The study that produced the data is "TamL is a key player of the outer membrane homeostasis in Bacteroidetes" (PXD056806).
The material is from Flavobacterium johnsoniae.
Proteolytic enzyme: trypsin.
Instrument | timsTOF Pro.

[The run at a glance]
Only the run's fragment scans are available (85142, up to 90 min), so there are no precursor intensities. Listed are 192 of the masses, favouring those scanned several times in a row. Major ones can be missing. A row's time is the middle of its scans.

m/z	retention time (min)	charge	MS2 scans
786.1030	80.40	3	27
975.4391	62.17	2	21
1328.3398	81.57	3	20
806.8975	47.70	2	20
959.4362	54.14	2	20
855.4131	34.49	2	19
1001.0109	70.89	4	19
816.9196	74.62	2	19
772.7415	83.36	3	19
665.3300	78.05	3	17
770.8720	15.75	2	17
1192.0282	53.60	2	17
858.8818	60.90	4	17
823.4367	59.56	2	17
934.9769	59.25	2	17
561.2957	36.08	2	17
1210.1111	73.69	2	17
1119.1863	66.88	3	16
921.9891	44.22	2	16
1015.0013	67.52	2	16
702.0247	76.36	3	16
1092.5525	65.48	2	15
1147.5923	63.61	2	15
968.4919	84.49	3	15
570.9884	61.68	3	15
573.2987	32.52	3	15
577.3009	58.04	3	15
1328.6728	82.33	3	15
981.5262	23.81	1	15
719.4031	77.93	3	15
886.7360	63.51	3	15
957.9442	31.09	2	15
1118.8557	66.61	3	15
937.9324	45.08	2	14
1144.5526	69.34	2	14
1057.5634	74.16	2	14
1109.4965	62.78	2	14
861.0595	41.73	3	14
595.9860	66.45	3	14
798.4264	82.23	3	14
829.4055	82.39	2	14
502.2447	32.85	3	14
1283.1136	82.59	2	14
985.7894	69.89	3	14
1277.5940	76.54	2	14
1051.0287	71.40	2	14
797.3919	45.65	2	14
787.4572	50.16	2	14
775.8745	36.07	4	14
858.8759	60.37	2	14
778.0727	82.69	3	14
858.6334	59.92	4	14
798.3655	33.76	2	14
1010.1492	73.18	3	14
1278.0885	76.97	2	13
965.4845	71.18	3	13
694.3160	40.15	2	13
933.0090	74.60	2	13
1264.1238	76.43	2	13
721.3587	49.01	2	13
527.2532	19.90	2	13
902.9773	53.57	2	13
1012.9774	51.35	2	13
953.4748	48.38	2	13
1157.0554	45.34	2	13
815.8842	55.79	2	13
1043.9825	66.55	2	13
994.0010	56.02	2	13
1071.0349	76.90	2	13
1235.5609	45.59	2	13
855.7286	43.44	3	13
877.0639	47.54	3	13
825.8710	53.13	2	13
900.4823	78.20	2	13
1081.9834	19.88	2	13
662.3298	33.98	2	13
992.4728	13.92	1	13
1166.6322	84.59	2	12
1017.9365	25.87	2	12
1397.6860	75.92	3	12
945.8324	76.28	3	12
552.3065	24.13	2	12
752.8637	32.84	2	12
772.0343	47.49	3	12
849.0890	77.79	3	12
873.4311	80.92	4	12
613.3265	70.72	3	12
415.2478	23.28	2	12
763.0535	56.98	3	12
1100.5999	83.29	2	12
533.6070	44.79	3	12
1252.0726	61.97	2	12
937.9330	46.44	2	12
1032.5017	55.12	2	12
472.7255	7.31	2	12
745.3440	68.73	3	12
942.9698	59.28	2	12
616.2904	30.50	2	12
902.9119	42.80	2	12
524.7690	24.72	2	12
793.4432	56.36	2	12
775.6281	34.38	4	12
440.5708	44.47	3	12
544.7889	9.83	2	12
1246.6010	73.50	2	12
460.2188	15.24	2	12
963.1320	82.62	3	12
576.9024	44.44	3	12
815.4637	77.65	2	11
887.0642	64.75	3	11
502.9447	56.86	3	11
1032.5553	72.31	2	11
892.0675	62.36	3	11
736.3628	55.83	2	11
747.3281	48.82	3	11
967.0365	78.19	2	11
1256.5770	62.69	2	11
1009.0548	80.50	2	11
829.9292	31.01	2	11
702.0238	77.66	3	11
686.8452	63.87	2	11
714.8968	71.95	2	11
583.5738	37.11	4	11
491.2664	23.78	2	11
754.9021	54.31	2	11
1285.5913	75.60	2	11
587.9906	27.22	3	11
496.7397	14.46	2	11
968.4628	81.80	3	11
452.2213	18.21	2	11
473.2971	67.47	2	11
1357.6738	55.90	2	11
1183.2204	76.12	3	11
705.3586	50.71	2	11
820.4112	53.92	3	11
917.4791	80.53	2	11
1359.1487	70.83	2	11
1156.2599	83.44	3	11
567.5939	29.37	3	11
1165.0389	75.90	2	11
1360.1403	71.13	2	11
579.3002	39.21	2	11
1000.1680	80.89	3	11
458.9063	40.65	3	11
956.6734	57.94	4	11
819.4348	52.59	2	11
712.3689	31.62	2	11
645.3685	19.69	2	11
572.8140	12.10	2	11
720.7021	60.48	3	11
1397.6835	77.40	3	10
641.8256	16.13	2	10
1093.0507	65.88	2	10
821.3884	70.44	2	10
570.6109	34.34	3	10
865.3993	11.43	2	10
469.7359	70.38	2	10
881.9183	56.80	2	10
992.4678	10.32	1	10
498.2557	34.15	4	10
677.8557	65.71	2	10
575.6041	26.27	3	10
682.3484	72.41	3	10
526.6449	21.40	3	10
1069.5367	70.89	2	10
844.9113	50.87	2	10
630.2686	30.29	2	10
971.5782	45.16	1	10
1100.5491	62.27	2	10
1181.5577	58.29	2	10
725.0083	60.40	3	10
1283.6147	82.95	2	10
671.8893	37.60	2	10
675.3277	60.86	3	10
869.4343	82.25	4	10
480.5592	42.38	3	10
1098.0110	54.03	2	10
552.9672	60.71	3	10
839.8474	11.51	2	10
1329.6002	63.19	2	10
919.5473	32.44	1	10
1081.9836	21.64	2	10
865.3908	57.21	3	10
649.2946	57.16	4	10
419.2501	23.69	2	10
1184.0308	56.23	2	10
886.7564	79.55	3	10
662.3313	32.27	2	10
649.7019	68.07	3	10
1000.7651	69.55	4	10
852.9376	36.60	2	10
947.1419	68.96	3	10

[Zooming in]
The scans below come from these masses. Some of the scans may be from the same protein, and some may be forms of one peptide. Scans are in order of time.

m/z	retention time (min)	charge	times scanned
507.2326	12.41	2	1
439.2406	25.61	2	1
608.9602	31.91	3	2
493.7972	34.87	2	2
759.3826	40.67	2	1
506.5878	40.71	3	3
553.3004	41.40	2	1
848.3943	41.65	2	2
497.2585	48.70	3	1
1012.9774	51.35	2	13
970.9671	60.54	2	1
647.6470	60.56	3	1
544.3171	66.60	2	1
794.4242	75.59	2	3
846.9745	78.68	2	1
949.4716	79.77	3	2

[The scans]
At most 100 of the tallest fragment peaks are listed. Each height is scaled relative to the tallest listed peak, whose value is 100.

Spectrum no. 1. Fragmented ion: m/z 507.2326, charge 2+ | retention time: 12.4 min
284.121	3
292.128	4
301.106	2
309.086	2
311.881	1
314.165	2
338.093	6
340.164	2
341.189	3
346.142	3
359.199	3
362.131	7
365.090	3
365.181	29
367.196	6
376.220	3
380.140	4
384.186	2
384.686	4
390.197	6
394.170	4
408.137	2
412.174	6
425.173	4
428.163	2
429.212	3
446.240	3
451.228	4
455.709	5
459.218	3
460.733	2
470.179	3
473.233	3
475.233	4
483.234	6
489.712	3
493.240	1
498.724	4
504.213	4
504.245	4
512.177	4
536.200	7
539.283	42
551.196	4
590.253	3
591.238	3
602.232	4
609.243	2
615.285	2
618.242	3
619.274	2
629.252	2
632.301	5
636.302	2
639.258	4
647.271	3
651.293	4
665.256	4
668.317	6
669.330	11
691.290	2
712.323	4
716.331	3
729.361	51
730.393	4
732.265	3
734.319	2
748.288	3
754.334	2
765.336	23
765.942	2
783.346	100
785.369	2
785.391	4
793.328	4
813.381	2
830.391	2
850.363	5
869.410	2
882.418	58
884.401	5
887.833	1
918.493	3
Fragment assignments: y3 (376.220), y4 (539.283), y5 (668.317), y6 (783.346), y7 (882.418), b3 (346.142), y3-NH3 (359.199), y5-NH3 (651.293), y6-H2O (765.336), b6-H2O (748.288), precursor-NH3++ (498.724), int. YQ (292.128), int. DEY (408.137), int. DEYQ (536.200)
Best hit: MVDEYQTK
Assignment confidence: very strong, 99%
Protein: Periplasmic chaperone for outer membrane proteins Skp (SAMN05444388_101224, A0A1M5G2K7)

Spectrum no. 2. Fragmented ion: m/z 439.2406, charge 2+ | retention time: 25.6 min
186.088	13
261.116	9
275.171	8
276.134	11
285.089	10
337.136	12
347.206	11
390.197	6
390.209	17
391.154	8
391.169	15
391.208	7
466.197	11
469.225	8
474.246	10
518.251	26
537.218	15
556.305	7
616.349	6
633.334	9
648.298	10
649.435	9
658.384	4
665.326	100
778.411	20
Fragment assignments: y2 (275.171), y3 (390.197), y5 (518.251), y6 (665.326), y7 (778.411), y6-NH3 (648.298), int. FGA (276.134)
Best hit: VIFGADQK
Assignment confidence: very strong, 99%
Protein: prolyl oligopeptidase (SAMN05444388_101632, A0A1M5GZK3)

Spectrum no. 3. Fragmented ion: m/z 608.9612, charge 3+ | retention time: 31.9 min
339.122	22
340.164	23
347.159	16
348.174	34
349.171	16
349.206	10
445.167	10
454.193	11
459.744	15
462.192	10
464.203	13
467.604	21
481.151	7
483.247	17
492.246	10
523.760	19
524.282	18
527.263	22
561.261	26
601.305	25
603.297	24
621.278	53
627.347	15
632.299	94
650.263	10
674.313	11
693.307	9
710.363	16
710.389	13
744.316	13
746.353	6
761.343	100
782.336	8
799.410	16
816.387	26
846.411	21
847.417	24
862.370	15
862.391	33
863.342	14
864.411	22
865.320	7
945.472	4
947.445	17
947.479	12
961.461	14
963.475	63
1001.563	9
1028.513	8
Fragment assignments: y4 (462.192), y5 (561.261), y6 (632.299), y7 (761.343), y8 (862.391), y9 (961.461), b4 (492.246), b8 (864.411), b9 (963.475), y4-NH3 (445.167), y7-NH3 (744.316), b6-H2O (674.313), b9-H2O (945.472), b10-H2O++ (523.760)
Best hit: KYEAEAATVTEAVN(deam)GDR
Assignment confidence: strong, 90%
Protein: Periplasmic chaperone for outer membrane proteins Skp (SAMN05444388_101224, A0A1M5G2K7)

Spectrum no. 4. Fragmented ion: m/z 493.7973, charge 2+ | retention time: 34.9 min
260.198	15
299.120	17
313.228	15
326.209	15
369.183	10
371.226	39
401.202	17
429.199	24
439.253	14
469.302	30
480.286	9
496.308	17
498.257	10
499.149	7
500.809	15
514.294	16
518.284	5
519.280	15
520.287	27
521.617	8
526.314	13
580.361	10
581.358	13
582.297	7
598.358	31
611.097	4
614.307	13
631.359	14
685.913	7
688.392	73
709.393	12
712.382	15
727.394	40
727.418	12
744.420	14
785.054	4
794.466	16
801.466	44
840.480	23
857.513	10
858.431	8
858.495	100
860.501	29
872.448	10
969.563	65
Fragment assignments: y2 (260.198), y4 (518.284), y5 (631.359), y6 (688.392), y7 (801.466), y8 (858.495), b6 (598.358), b7 (727.394), b8 (840.480), y3-H2O (371.226), b7-H2O (709.393), int. GIEE (429.199)
Best hit: KGLGIEELK
Assignment confidence: very strong, 99%
Protein: Ferrous iron transport protein B (SAMN05444388_108139, A0A1M5RGG4)

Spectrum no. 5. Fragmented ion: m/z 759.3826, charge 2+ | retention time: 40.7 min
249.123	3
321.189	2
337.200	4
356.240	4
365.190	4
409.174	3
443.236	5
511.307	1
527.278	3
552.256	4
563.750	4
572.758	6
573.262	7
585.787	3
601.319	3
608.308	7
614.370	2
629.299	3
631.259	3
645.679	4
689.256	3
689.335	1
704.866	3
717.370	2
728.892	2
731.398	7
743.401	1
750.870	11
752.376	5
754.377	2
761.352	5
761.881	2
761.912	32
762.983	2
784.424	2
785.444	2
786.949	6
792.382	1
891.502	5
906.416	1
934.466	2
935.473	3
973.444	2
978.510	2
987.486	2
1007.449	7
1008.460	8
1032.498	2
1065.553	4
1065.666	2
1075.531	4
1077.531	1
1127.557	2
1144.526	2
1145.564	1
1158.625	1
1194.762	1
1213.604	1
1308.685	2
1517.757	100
Fragment assignments: y4 (443.236), y8 (906.416), y9 (1007.449), y10 (1144.526), y10++ (572.758), y11++ (629.299), b4 (511.307), b9 (1075.531), y10-H2O++ (563.750), b3-H2O (356.240), precursor-NH3++ (750.870), precursor (1517.757), y10++ 13C (573.262), y9 13C (1008.460)
Best hit: LFIHTDYNAPNGR
Assignment confidence: strong, 90%
Protein: prolyl oligopeptidase (SAMN05444388_101632, A0A1M5GZK3)

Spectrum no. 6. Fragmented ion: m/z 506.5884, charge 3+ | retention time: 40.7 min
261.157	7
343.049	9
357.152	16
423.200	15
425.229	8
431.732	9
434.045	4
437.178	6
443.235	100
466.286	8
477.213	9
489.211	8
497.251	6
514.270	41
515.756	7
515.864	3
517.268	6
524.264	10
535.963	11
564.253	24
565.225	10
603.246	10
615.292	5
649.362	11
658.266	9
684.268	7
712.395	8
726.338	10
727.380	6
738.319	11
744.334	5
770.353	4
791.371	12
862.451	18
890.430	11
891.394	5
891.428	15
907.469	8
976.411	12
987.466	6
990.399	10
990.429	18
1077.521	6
Fragment assignments: y4 (443.235), y5 (514.270), y7 (791.371), b2 (261.157), b6 (727.380), b7 (890.430), y5-NH3 (497.251), y9-NH3 (990.429), y10-NH3++ (564.253), b8-NH3 (987.466)
Best hit: LFIHTDYNAPNGR
Assignment confidence: strong, 90%
Protein: prolyl oligopeptidase (SAMN05444388_101632, A0A1M5GZK3)

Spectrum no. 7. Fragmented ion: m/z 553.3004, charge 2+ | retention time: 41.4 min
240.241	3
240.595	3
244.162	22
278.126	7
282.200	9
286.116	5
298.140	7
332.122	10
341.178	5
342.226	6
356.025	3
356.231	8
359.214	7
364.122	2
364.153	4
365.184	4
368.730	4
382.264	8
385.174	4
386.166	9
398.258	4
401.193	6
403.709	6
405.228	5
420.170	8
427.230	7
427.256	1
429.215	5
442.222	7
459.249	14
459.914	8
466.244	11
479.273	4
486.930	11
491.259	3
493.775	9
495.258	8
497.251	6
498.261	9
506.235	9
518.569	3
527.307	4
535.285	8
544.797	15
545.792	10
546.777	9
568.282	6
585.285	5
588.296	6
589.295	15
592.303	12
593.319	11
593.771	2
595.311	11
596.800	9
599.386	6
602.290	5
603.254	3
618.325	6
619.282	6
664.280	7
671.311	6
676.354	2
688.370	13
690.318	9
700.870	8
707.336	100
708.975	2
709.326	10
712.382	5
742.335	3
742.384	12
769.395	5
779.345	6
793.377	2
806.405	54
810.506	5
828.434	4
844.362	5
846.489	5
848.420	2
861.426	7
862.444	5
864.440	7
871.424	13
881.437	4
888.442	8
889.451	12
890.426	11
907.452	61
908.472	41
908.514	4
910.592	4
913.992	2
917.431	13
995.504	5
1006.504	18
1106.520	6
Fragment assignments: y2 (244.162), y5 (592.303), y6 (707.336), y7 (806.405), y7++ (403.709), y8 (907.452), y9 (1006.504), b8 (862.444), y3-NH3 (341.178), y4-H2O (427.230), y6-NH3 (690.318), y8-H2O (889.451), y8-NH3 (890.426), y9-NH3++ (495.258)
Best hit: VVTVDFSNPK
Assignment confidence: very strong, 99%
Protein: prolyl oligopeptidase (SAMN05444388_101632, A0A1M5GZK3)

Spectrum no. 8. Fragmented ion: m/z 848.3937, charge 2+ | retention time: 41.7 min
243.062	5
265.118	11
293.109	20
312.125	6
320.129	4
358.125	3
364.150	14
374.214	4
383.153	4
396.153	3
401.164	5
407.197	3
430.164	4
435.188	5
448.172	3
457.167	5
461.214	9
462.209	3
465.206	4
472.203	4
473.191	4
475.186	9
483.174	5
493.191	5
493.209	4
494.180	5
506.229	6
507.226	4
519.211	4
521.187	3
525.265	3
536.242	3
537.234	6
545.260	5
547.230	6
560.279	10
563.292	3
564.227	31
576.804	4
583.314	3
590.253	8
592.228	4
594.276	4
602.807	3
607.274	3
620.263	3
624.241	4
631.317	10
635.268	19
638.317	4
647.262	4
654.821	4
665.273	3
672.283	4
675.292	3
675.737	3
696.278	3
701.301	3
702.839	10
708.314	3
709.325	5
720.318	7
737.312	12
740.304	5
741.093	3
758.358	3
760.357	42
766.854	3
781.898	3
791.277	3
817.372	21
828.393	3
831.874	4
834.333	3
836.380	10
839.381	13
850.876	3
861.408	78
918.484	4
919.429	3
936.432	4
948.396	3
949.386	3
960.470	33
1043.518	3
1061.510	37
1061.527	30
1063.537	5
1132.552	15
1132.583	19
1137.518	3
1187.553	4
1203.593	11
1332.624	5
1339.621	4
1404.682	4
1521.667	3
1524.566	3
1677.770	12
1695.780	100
Fragment assignments: y4 (461.214), y5 (560.279), y6 (631.317), y7 (760.357), y8 (861.408), y9 (960.470), y10 (1061.527), y11 (1132.552), y12 (1203.593), y13 (1332.624), y15++ (766.854), b2 (293.109), b3 (364.150), b4 (493.191), b5 (564.227), b6 (635.268), b9 (936.432), b15 (1521.667), y10-H2O (1043.518), y15-NH3++ (758.358), b4-H2O (475.186), b8-H2O (817.372), a2 (265.118), a6 (607.274), precursor-H2O++ (839.381), precursor (1695.780), int. EAEA (401.164)
Best hit: YEAEAATVTEAVNGDR
Assignment confidence: very strong, 99%
Protein: Periplasmic chaperone for outer membrane proteins Skp (SAMN05444388_101224, A0A1M5G2K7)

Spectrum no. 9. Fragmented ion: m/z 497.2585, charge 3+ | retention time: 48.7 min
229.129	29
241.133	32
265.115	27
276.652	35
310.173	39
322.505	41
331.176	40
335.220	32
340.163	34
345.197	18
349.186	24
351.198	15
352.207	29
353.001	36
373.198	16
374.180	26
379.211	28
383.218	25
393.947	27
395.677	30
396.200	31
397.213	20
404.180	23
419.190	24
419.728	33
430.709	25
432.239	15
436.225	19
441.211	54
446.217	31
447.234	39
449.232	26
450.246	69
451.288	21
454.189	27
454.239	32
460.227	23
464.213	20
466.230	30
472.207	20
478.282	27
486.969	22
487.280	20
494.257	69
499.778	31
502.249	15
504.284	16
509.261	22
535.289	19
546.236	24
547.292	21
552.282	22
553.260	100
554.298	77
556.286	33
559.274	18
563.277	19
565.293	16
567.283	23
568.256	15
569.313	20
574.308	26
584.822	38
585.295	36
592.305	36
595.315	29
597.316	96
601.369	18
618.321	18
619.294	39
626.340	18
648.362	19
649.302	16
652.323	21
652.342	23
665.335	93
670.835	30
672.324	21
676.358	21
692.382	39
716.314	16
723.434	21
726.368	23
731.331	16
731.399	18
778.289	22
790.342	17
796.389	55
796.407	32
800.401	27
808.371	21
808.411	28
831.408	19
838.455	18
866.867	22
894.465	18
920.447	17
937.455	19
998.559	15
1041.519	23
Fragment assignments: y2 (310.173), y3 (441.211), y4 (554.298), y6 (796.407), y7++ (447.234), y9++ (556.286), b3 (379.211), b4 (450.246), b5 (597.316), b7 (808.411), b11++ (672.324), y5-NH3 (665.335), b4-H2O (432.239), b6-H2O (676.358), b7-NH3++ (396.200), b8-NH3++ (460.227), int. PNQ (340.163)
Best hit: LQHAFPNQLMYK
Assignment confidence: very strong, 99%
Protein: Ferrous iron transport protein B (SAMN05444388_108139, A0A1M5RGG4)

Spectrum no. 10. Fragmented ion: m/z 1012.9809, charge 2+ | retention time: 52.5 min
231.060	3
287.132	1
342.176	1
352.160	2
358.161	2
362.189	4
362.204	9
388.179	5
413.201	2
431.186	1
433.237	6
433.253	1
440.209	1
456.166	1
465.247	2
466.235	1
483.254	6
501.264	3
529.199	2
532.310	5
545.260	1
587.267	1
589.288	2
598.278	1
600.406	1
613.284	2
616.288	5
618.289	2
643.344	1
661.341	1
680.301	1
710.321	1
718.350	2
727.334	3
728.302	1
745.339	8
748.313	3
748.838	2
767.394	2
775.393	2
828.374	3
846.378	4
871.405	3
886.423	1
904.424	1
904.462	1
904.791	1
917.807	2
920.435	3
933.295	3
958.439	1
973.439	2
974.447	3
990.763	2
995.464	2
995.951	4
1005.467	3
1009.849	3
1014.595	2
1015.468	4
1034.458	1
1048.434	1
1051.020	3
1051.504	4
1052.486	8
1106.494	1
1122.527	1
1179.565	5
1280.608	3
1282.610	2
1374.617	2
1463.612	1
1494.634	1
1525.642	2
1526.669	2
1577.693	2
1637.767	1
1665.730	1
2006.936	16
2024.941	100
Fragment assignments: y3 (362.204), y4 (433.237), y5 (532.310), y6 (661.341), y7 (775.393), y8 (904.424), y9 (1051.504), y10 (1179.565), y11 (1280.608), y14 (1637.767), y16++ (920.435), b3 (287.132), b4 (388.179), b5 (501.264), b6 (616.288), b7 (745.339), b8 (846.378), b9 (974.447), y6-H2O (643.344), y8-H2O (886.423), b5-H2O (483.254), b6-H2O (598.278), b7-H2O (727.334), b7-NH3 (728.302), b8-H2O (828.374), precursor (2024.941), int. LDE (358.161)
Best hit: ANTTLDETQFENEVASQK
Assignment confidence: very strong, 99%
Protein: Ferrous iron transport protein B (SAMN05444388_108139, A0A1M5RGG4)

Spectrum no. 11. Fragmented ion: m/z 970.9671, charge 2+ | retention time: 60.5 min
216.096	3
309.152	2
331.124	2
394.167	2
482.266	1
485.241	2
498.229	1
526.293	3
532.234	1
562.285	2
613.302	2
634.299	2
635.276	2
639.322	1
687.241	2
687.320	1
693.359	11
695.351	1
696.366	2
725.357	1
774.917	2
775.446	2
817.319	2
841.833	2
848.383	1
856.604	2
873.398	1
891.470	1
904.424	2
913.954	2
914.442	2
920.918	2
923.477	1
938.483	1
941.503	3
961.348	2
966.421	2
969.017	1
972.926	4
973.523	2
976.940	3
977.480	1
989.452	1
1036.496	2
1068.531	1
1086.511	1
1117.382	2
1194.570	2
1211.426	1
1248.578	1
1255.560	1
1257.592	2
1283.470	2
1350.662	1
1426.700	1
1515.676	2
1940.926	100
Fragment assignments: y4 (482.266), y6 (693.359), y9 (1068.531), b3 (331.124), b8 (873.398), b11 (1248.578), b5-H2O (498.229), a2 (216.096), precursor (1940.926)
Best hit: DQSGKEEVFLDPNTFSK
Assignment confidence: strong, 90%
Protein: prolyl oligopeptidase (SAMN05444388_101632, A0A1M5GZK3)

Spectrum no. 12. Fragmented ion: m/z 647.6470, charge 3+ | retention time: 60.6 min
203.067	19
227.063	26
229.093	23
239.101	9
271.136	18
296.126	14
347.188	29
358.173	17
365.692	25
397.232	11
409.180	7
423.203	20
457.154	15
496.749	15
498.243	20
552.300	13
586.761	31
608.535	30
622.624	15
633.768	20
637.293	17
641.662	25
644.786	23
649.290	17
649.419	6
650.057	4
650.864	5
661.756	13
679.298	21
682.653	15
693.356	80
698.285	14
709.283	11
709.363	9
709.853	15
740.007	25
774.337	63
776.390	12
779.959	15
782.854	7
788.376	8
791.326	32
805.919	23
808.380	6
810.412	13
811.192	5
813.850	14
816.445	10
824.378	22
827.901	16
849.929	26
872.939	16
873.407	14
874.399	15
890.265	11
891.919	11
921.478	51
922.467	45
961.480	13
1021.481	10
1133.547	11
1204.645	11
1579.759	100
Fragment assignments: y6 (693.356), y6++ (347.188), y7 (808.380), y8 (921.478), y14++ (805.919), b7 (774.337), b8 (873.407), b10 (1133.547), b2-NH3 (227.063), b5-H2O (498.243), precursor-H2O+++ (641.662)
Best hit: DQSGKEEVFLDPNTFSK
Assignment confidence: strong, 90%
Protein: prolyl oligopeptidase (SAMN05444388_101632, A0A1M5GZK3)

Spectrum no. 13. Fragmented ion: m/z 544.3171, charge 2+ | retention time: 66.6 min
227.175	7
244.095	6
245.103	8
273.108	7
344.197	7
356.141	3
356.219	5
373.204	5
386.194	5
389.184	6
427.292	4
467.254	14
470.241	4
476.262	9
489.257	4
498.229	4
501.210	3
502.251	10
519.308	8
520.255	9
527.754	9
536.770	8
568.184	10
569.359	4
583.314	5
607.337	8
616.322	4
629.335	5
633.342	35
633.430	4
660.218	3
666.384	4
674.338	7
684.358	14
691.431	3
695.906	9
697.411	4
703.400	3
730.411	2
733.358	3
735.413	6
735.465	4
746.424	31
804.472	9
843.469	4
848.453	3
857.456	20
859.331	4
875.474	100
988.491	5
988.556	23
Fragment assignments: y4 (519.308), y6 (746.424), y7 (875.474), y8 (988.556), y7-H2O (857.456)
Best hit: VIEQVSTRR
Assignment confidence: strong, 90%
Protein: non-specific serine/threonine protein kinase (SAMN05444388_11859, A0A1M5VMB7)

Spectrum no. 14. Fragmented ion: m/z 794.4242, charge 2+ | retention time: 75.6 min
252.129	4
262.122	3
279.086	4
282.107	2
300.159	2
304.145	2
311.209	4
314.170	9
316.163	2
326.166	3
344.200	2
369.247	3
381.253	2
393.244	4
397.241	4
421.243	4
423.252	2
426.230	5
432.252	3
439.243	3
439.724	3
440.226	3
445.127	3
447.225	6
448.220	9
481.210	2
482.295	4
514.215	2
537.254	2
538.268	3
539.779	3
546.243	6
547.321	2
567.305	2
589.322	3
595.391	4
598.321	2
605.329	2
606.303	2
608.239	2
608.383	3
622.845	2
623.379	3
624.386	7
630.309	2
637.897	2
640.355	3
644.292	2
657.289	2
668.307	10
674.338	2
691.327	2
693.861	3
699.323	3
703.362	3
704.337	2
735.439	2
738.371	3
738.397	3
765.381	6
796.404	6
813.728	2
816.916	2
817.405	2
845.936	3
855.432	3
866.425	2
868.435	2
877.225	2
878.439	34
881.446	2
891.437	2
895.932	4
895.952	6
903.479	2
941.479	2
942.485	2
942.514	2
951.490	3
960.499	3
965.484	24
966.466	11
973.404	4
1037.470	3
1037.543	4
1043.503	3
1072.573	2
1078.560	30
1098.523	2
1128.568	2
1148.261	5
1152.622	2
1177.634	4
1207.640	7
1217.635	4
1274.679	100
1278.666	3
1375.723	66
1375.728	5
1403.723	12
Fragment assignments: y3 (448.220), y5 (668.307), y7 (878.439), y7++ (439.724), y8 (965.484), y9 (1078.560), y9++ (539.779), y10 (1177.634), y10++ (589.322), y11 (1274.679), y12 (1403.723), b3 (314.170), b6 (623.379), y2-NH3 (316.163), y12-NH3++ (693.861)
Best hit: AIEPVISPLGYDWK
Assignment confidence: very strong, 99%
Protein: Ferrous iron transport protein B (SAMN05444388_108139, A0A1M5RGG4)
Looks chimeric with: LVPAGLSFEEISIGR (2+), giving b4 (381.253), y11 (1207.640), y12 (1278.666), y13 (1375.728)

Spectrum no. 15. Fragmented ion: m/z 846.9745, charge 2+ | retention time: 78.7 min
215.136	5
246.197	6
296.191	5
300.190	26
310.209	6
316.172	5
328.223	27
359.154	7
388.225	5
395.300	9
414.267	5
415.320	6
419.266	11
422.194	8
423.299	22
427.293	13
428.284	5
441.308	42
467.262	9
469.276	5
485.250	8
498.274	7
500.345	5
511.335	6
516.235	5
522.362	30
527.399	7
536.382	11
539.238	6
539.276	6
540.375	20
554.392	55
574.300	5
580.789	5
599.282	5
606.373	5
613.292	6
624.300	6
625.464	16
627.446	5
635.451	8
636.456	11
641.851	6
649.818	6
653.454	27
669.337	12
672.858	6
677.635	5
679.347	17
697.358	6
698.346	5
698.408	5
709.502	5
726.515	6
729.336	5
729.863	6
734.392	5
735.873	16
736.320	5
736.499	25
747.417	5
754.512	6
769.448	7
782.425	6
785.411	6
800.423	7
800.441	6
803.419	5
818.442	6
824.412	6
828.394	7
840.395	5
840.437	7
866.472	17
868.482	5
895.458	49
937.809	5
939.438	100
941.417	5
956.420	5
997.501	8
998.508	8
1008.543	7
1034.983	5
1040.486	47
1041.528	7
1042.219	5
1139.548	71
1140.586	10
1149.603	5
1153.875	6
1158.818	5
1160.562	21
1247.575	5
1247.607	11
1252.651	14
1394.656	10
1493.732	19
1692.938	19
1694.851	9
Fragment assignments: y8 (939.438), y9 (1040.486), y10 (1139.548), y11 (1252.651), b3 (328.223), b4 (441.308), b5 (554.392), b6 (653.454), b7 (754.512), b3-H2O (310.209), b4-H2O (423.299), b5-H2O (536.382), b6-H2O (635.451), b7-H2O (736.499), a6 (625.464), a7 (726.515), precursor (1692.938), int. TILV (427.293)
Best hit: LITILVTPFTTC(cam)SAR
Assignment confidence: strong, 90%
Protein: Ferrous iron transport protein B (SAMN05444388_108139, A0A1M5RGG4)
Looks chimeric with: SLVFSYMGFETSVVK (2+), giving b3 (300.190), b6 (697.358), b7 (828.394), y9 (997.501), y10 (1160.562), y11 (1247.607), y13 (1493.732)

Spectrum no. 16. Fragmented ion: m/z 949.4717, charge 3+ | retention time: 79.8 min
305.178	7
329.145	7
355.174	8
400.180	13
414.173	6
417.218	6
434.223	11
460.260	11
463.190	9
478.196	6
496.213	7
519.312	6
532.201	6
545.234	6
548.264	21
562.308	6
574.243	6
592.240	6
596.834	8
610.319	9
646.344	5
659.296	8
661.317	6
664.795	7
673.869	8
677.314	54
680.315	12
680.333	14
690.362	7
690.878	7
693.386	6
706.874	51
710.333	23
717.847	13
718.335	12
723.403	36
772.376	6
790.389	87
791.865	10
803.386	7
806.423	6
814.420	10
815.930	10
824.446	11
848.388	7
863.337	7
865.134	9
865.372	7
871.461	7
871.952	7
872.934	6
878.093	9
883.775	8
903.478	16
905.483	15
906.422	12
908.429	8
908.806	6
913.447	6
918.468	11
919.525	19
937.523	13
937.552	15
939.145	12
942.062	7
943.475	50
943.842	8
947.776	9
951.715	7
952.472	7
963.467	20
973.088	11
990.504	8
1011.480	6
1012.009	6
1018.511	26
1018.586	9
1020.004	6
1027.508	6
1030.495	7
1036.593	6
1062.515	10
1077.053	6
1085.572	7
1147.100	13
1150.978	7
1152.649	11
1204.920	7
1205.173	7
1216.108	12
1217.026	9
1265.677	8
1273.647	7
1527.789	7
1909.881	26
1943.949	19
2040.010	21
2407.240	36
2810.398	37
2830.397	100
Fragment assignments: y3 (305.178), y4 (434.223), y5 (548.264), y6 (677.314), y7 (790.389), y8 (903.478), y9 (990.504), y13++ (717.847), y15++ (848.388), y17 (1909.881), y19++ (1062.515), b4 (400.180), b6 (610.319), b7 (723.403), b8 (824.446), b9 (937.523), b10 (1036.593), b12 (1265.677), b18 (1943.949), y6-H2O (659.296), y7-H2O (772.376), b9-H2O (919.525), b10-H2O (1018.586), b19-NH3 (2040.010), precursor-H2O+++ (943.475), int. VDN (329.145)
Best hit: TPNSPIITIVDNFNTDNSIIENEGTK
Assignment confidence: very strong, 99%
Protein: prolyl oligopeptidase (SAMN05444388_101632, A0A1M5GZK3)

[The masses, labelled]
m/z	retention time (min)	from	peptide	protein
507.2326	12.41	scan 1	MVDEYQTK	Periplasmic chaperone for outer membrane proteins Skp (A0A1M5G2K7)
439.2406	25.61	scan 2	VIFGADQK	prolyl oligopeptidase (A0A1M5GZK3)
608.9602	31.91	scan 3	KYEAEAATVTEAVN(deam)GDR	Periplasmic chaperone for outer membrane proteins Skp (A0A1M5G2K7)
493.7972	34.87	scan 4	KGLGIEELK	Ferrous iron transport protein B (A0A1M5RGG4)
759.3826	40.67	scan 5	LFIHTDYNAPNGR	prolyl oligopeptidase (A0A1M5GZK3)
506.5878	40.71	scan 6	LFIHTDYNAPNGR	prolyl oligopeptidase (A0A1M5GZK3)
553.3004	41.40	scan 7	VVTVDFSNPK	prolyl oligopeptidase (A0A1M5GZK3)
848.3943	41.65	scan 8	YEAEAATVTEAVNGDR	Periplasmic chaperone for outer membrane proteins Skp (A0A1M5G2K7)
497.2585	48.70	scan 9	LQHAFPNQLMYK	Ferrous iron transport protein B (A0A1M5RGG4)
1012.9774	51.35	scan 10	ANTTLDETQFENEVASQK	Ferrous iron transport protein B (A0A1M5RGG4)
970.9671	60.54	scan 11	DQSGKEEVFLDPNTFSK	prolyl oligopeptidase (A0A1M5GZK3)
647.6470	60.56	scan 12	DQSGKEEVFLDPNTFSK	prolyl oligopeptidase (A0A1M5GZK3)
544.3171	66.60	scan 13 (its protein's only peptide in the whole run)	VIEQVSTRR	non-specific serine/threonine protein kinase (A0A1M5VMB7) (rests on one peptide)
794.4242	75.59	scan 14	AIEPVISPLGYDWK	Ferrous iron transport protein B (A0A1M5RGG4)
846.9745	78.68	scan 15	LITILVTPFTTC(cam)SAR	Ferrous iron transport protein B (A0A1M5RGG4)
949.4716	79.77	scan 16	TPNSPIITIVDNFNTDNSIIENEGTK	prolyl oligopeptidase (A0A1M5GZK3)

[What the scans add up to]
- Scans 1, 3 and 8: 3 peptides of Periplasmic chaperone for outer membrane proteins Skp (SAMN05444388_101224, A0A1M5G2K7). These scans cover residues 64-71 and 74-90 of its 167 residues.
- Scans 2, 5, 6, 7, 11, 12 and 16: 5 peptides of prolyl oligopeptidase (SAMN05444388_101632, A0A1M5GZK3). These scans cover residues 119-135, 234-241 and 276-324 of its 700 residues.
- Scans 4, 9, 10, 14 and 15: 5 peptides of Ferrous iron transport protein B (SAMN05444388_108139, A0A1M5RGG4). These scans cover residues 155-163, 191-202, 411-425, 548-565 and 577-590 of its 699 residues.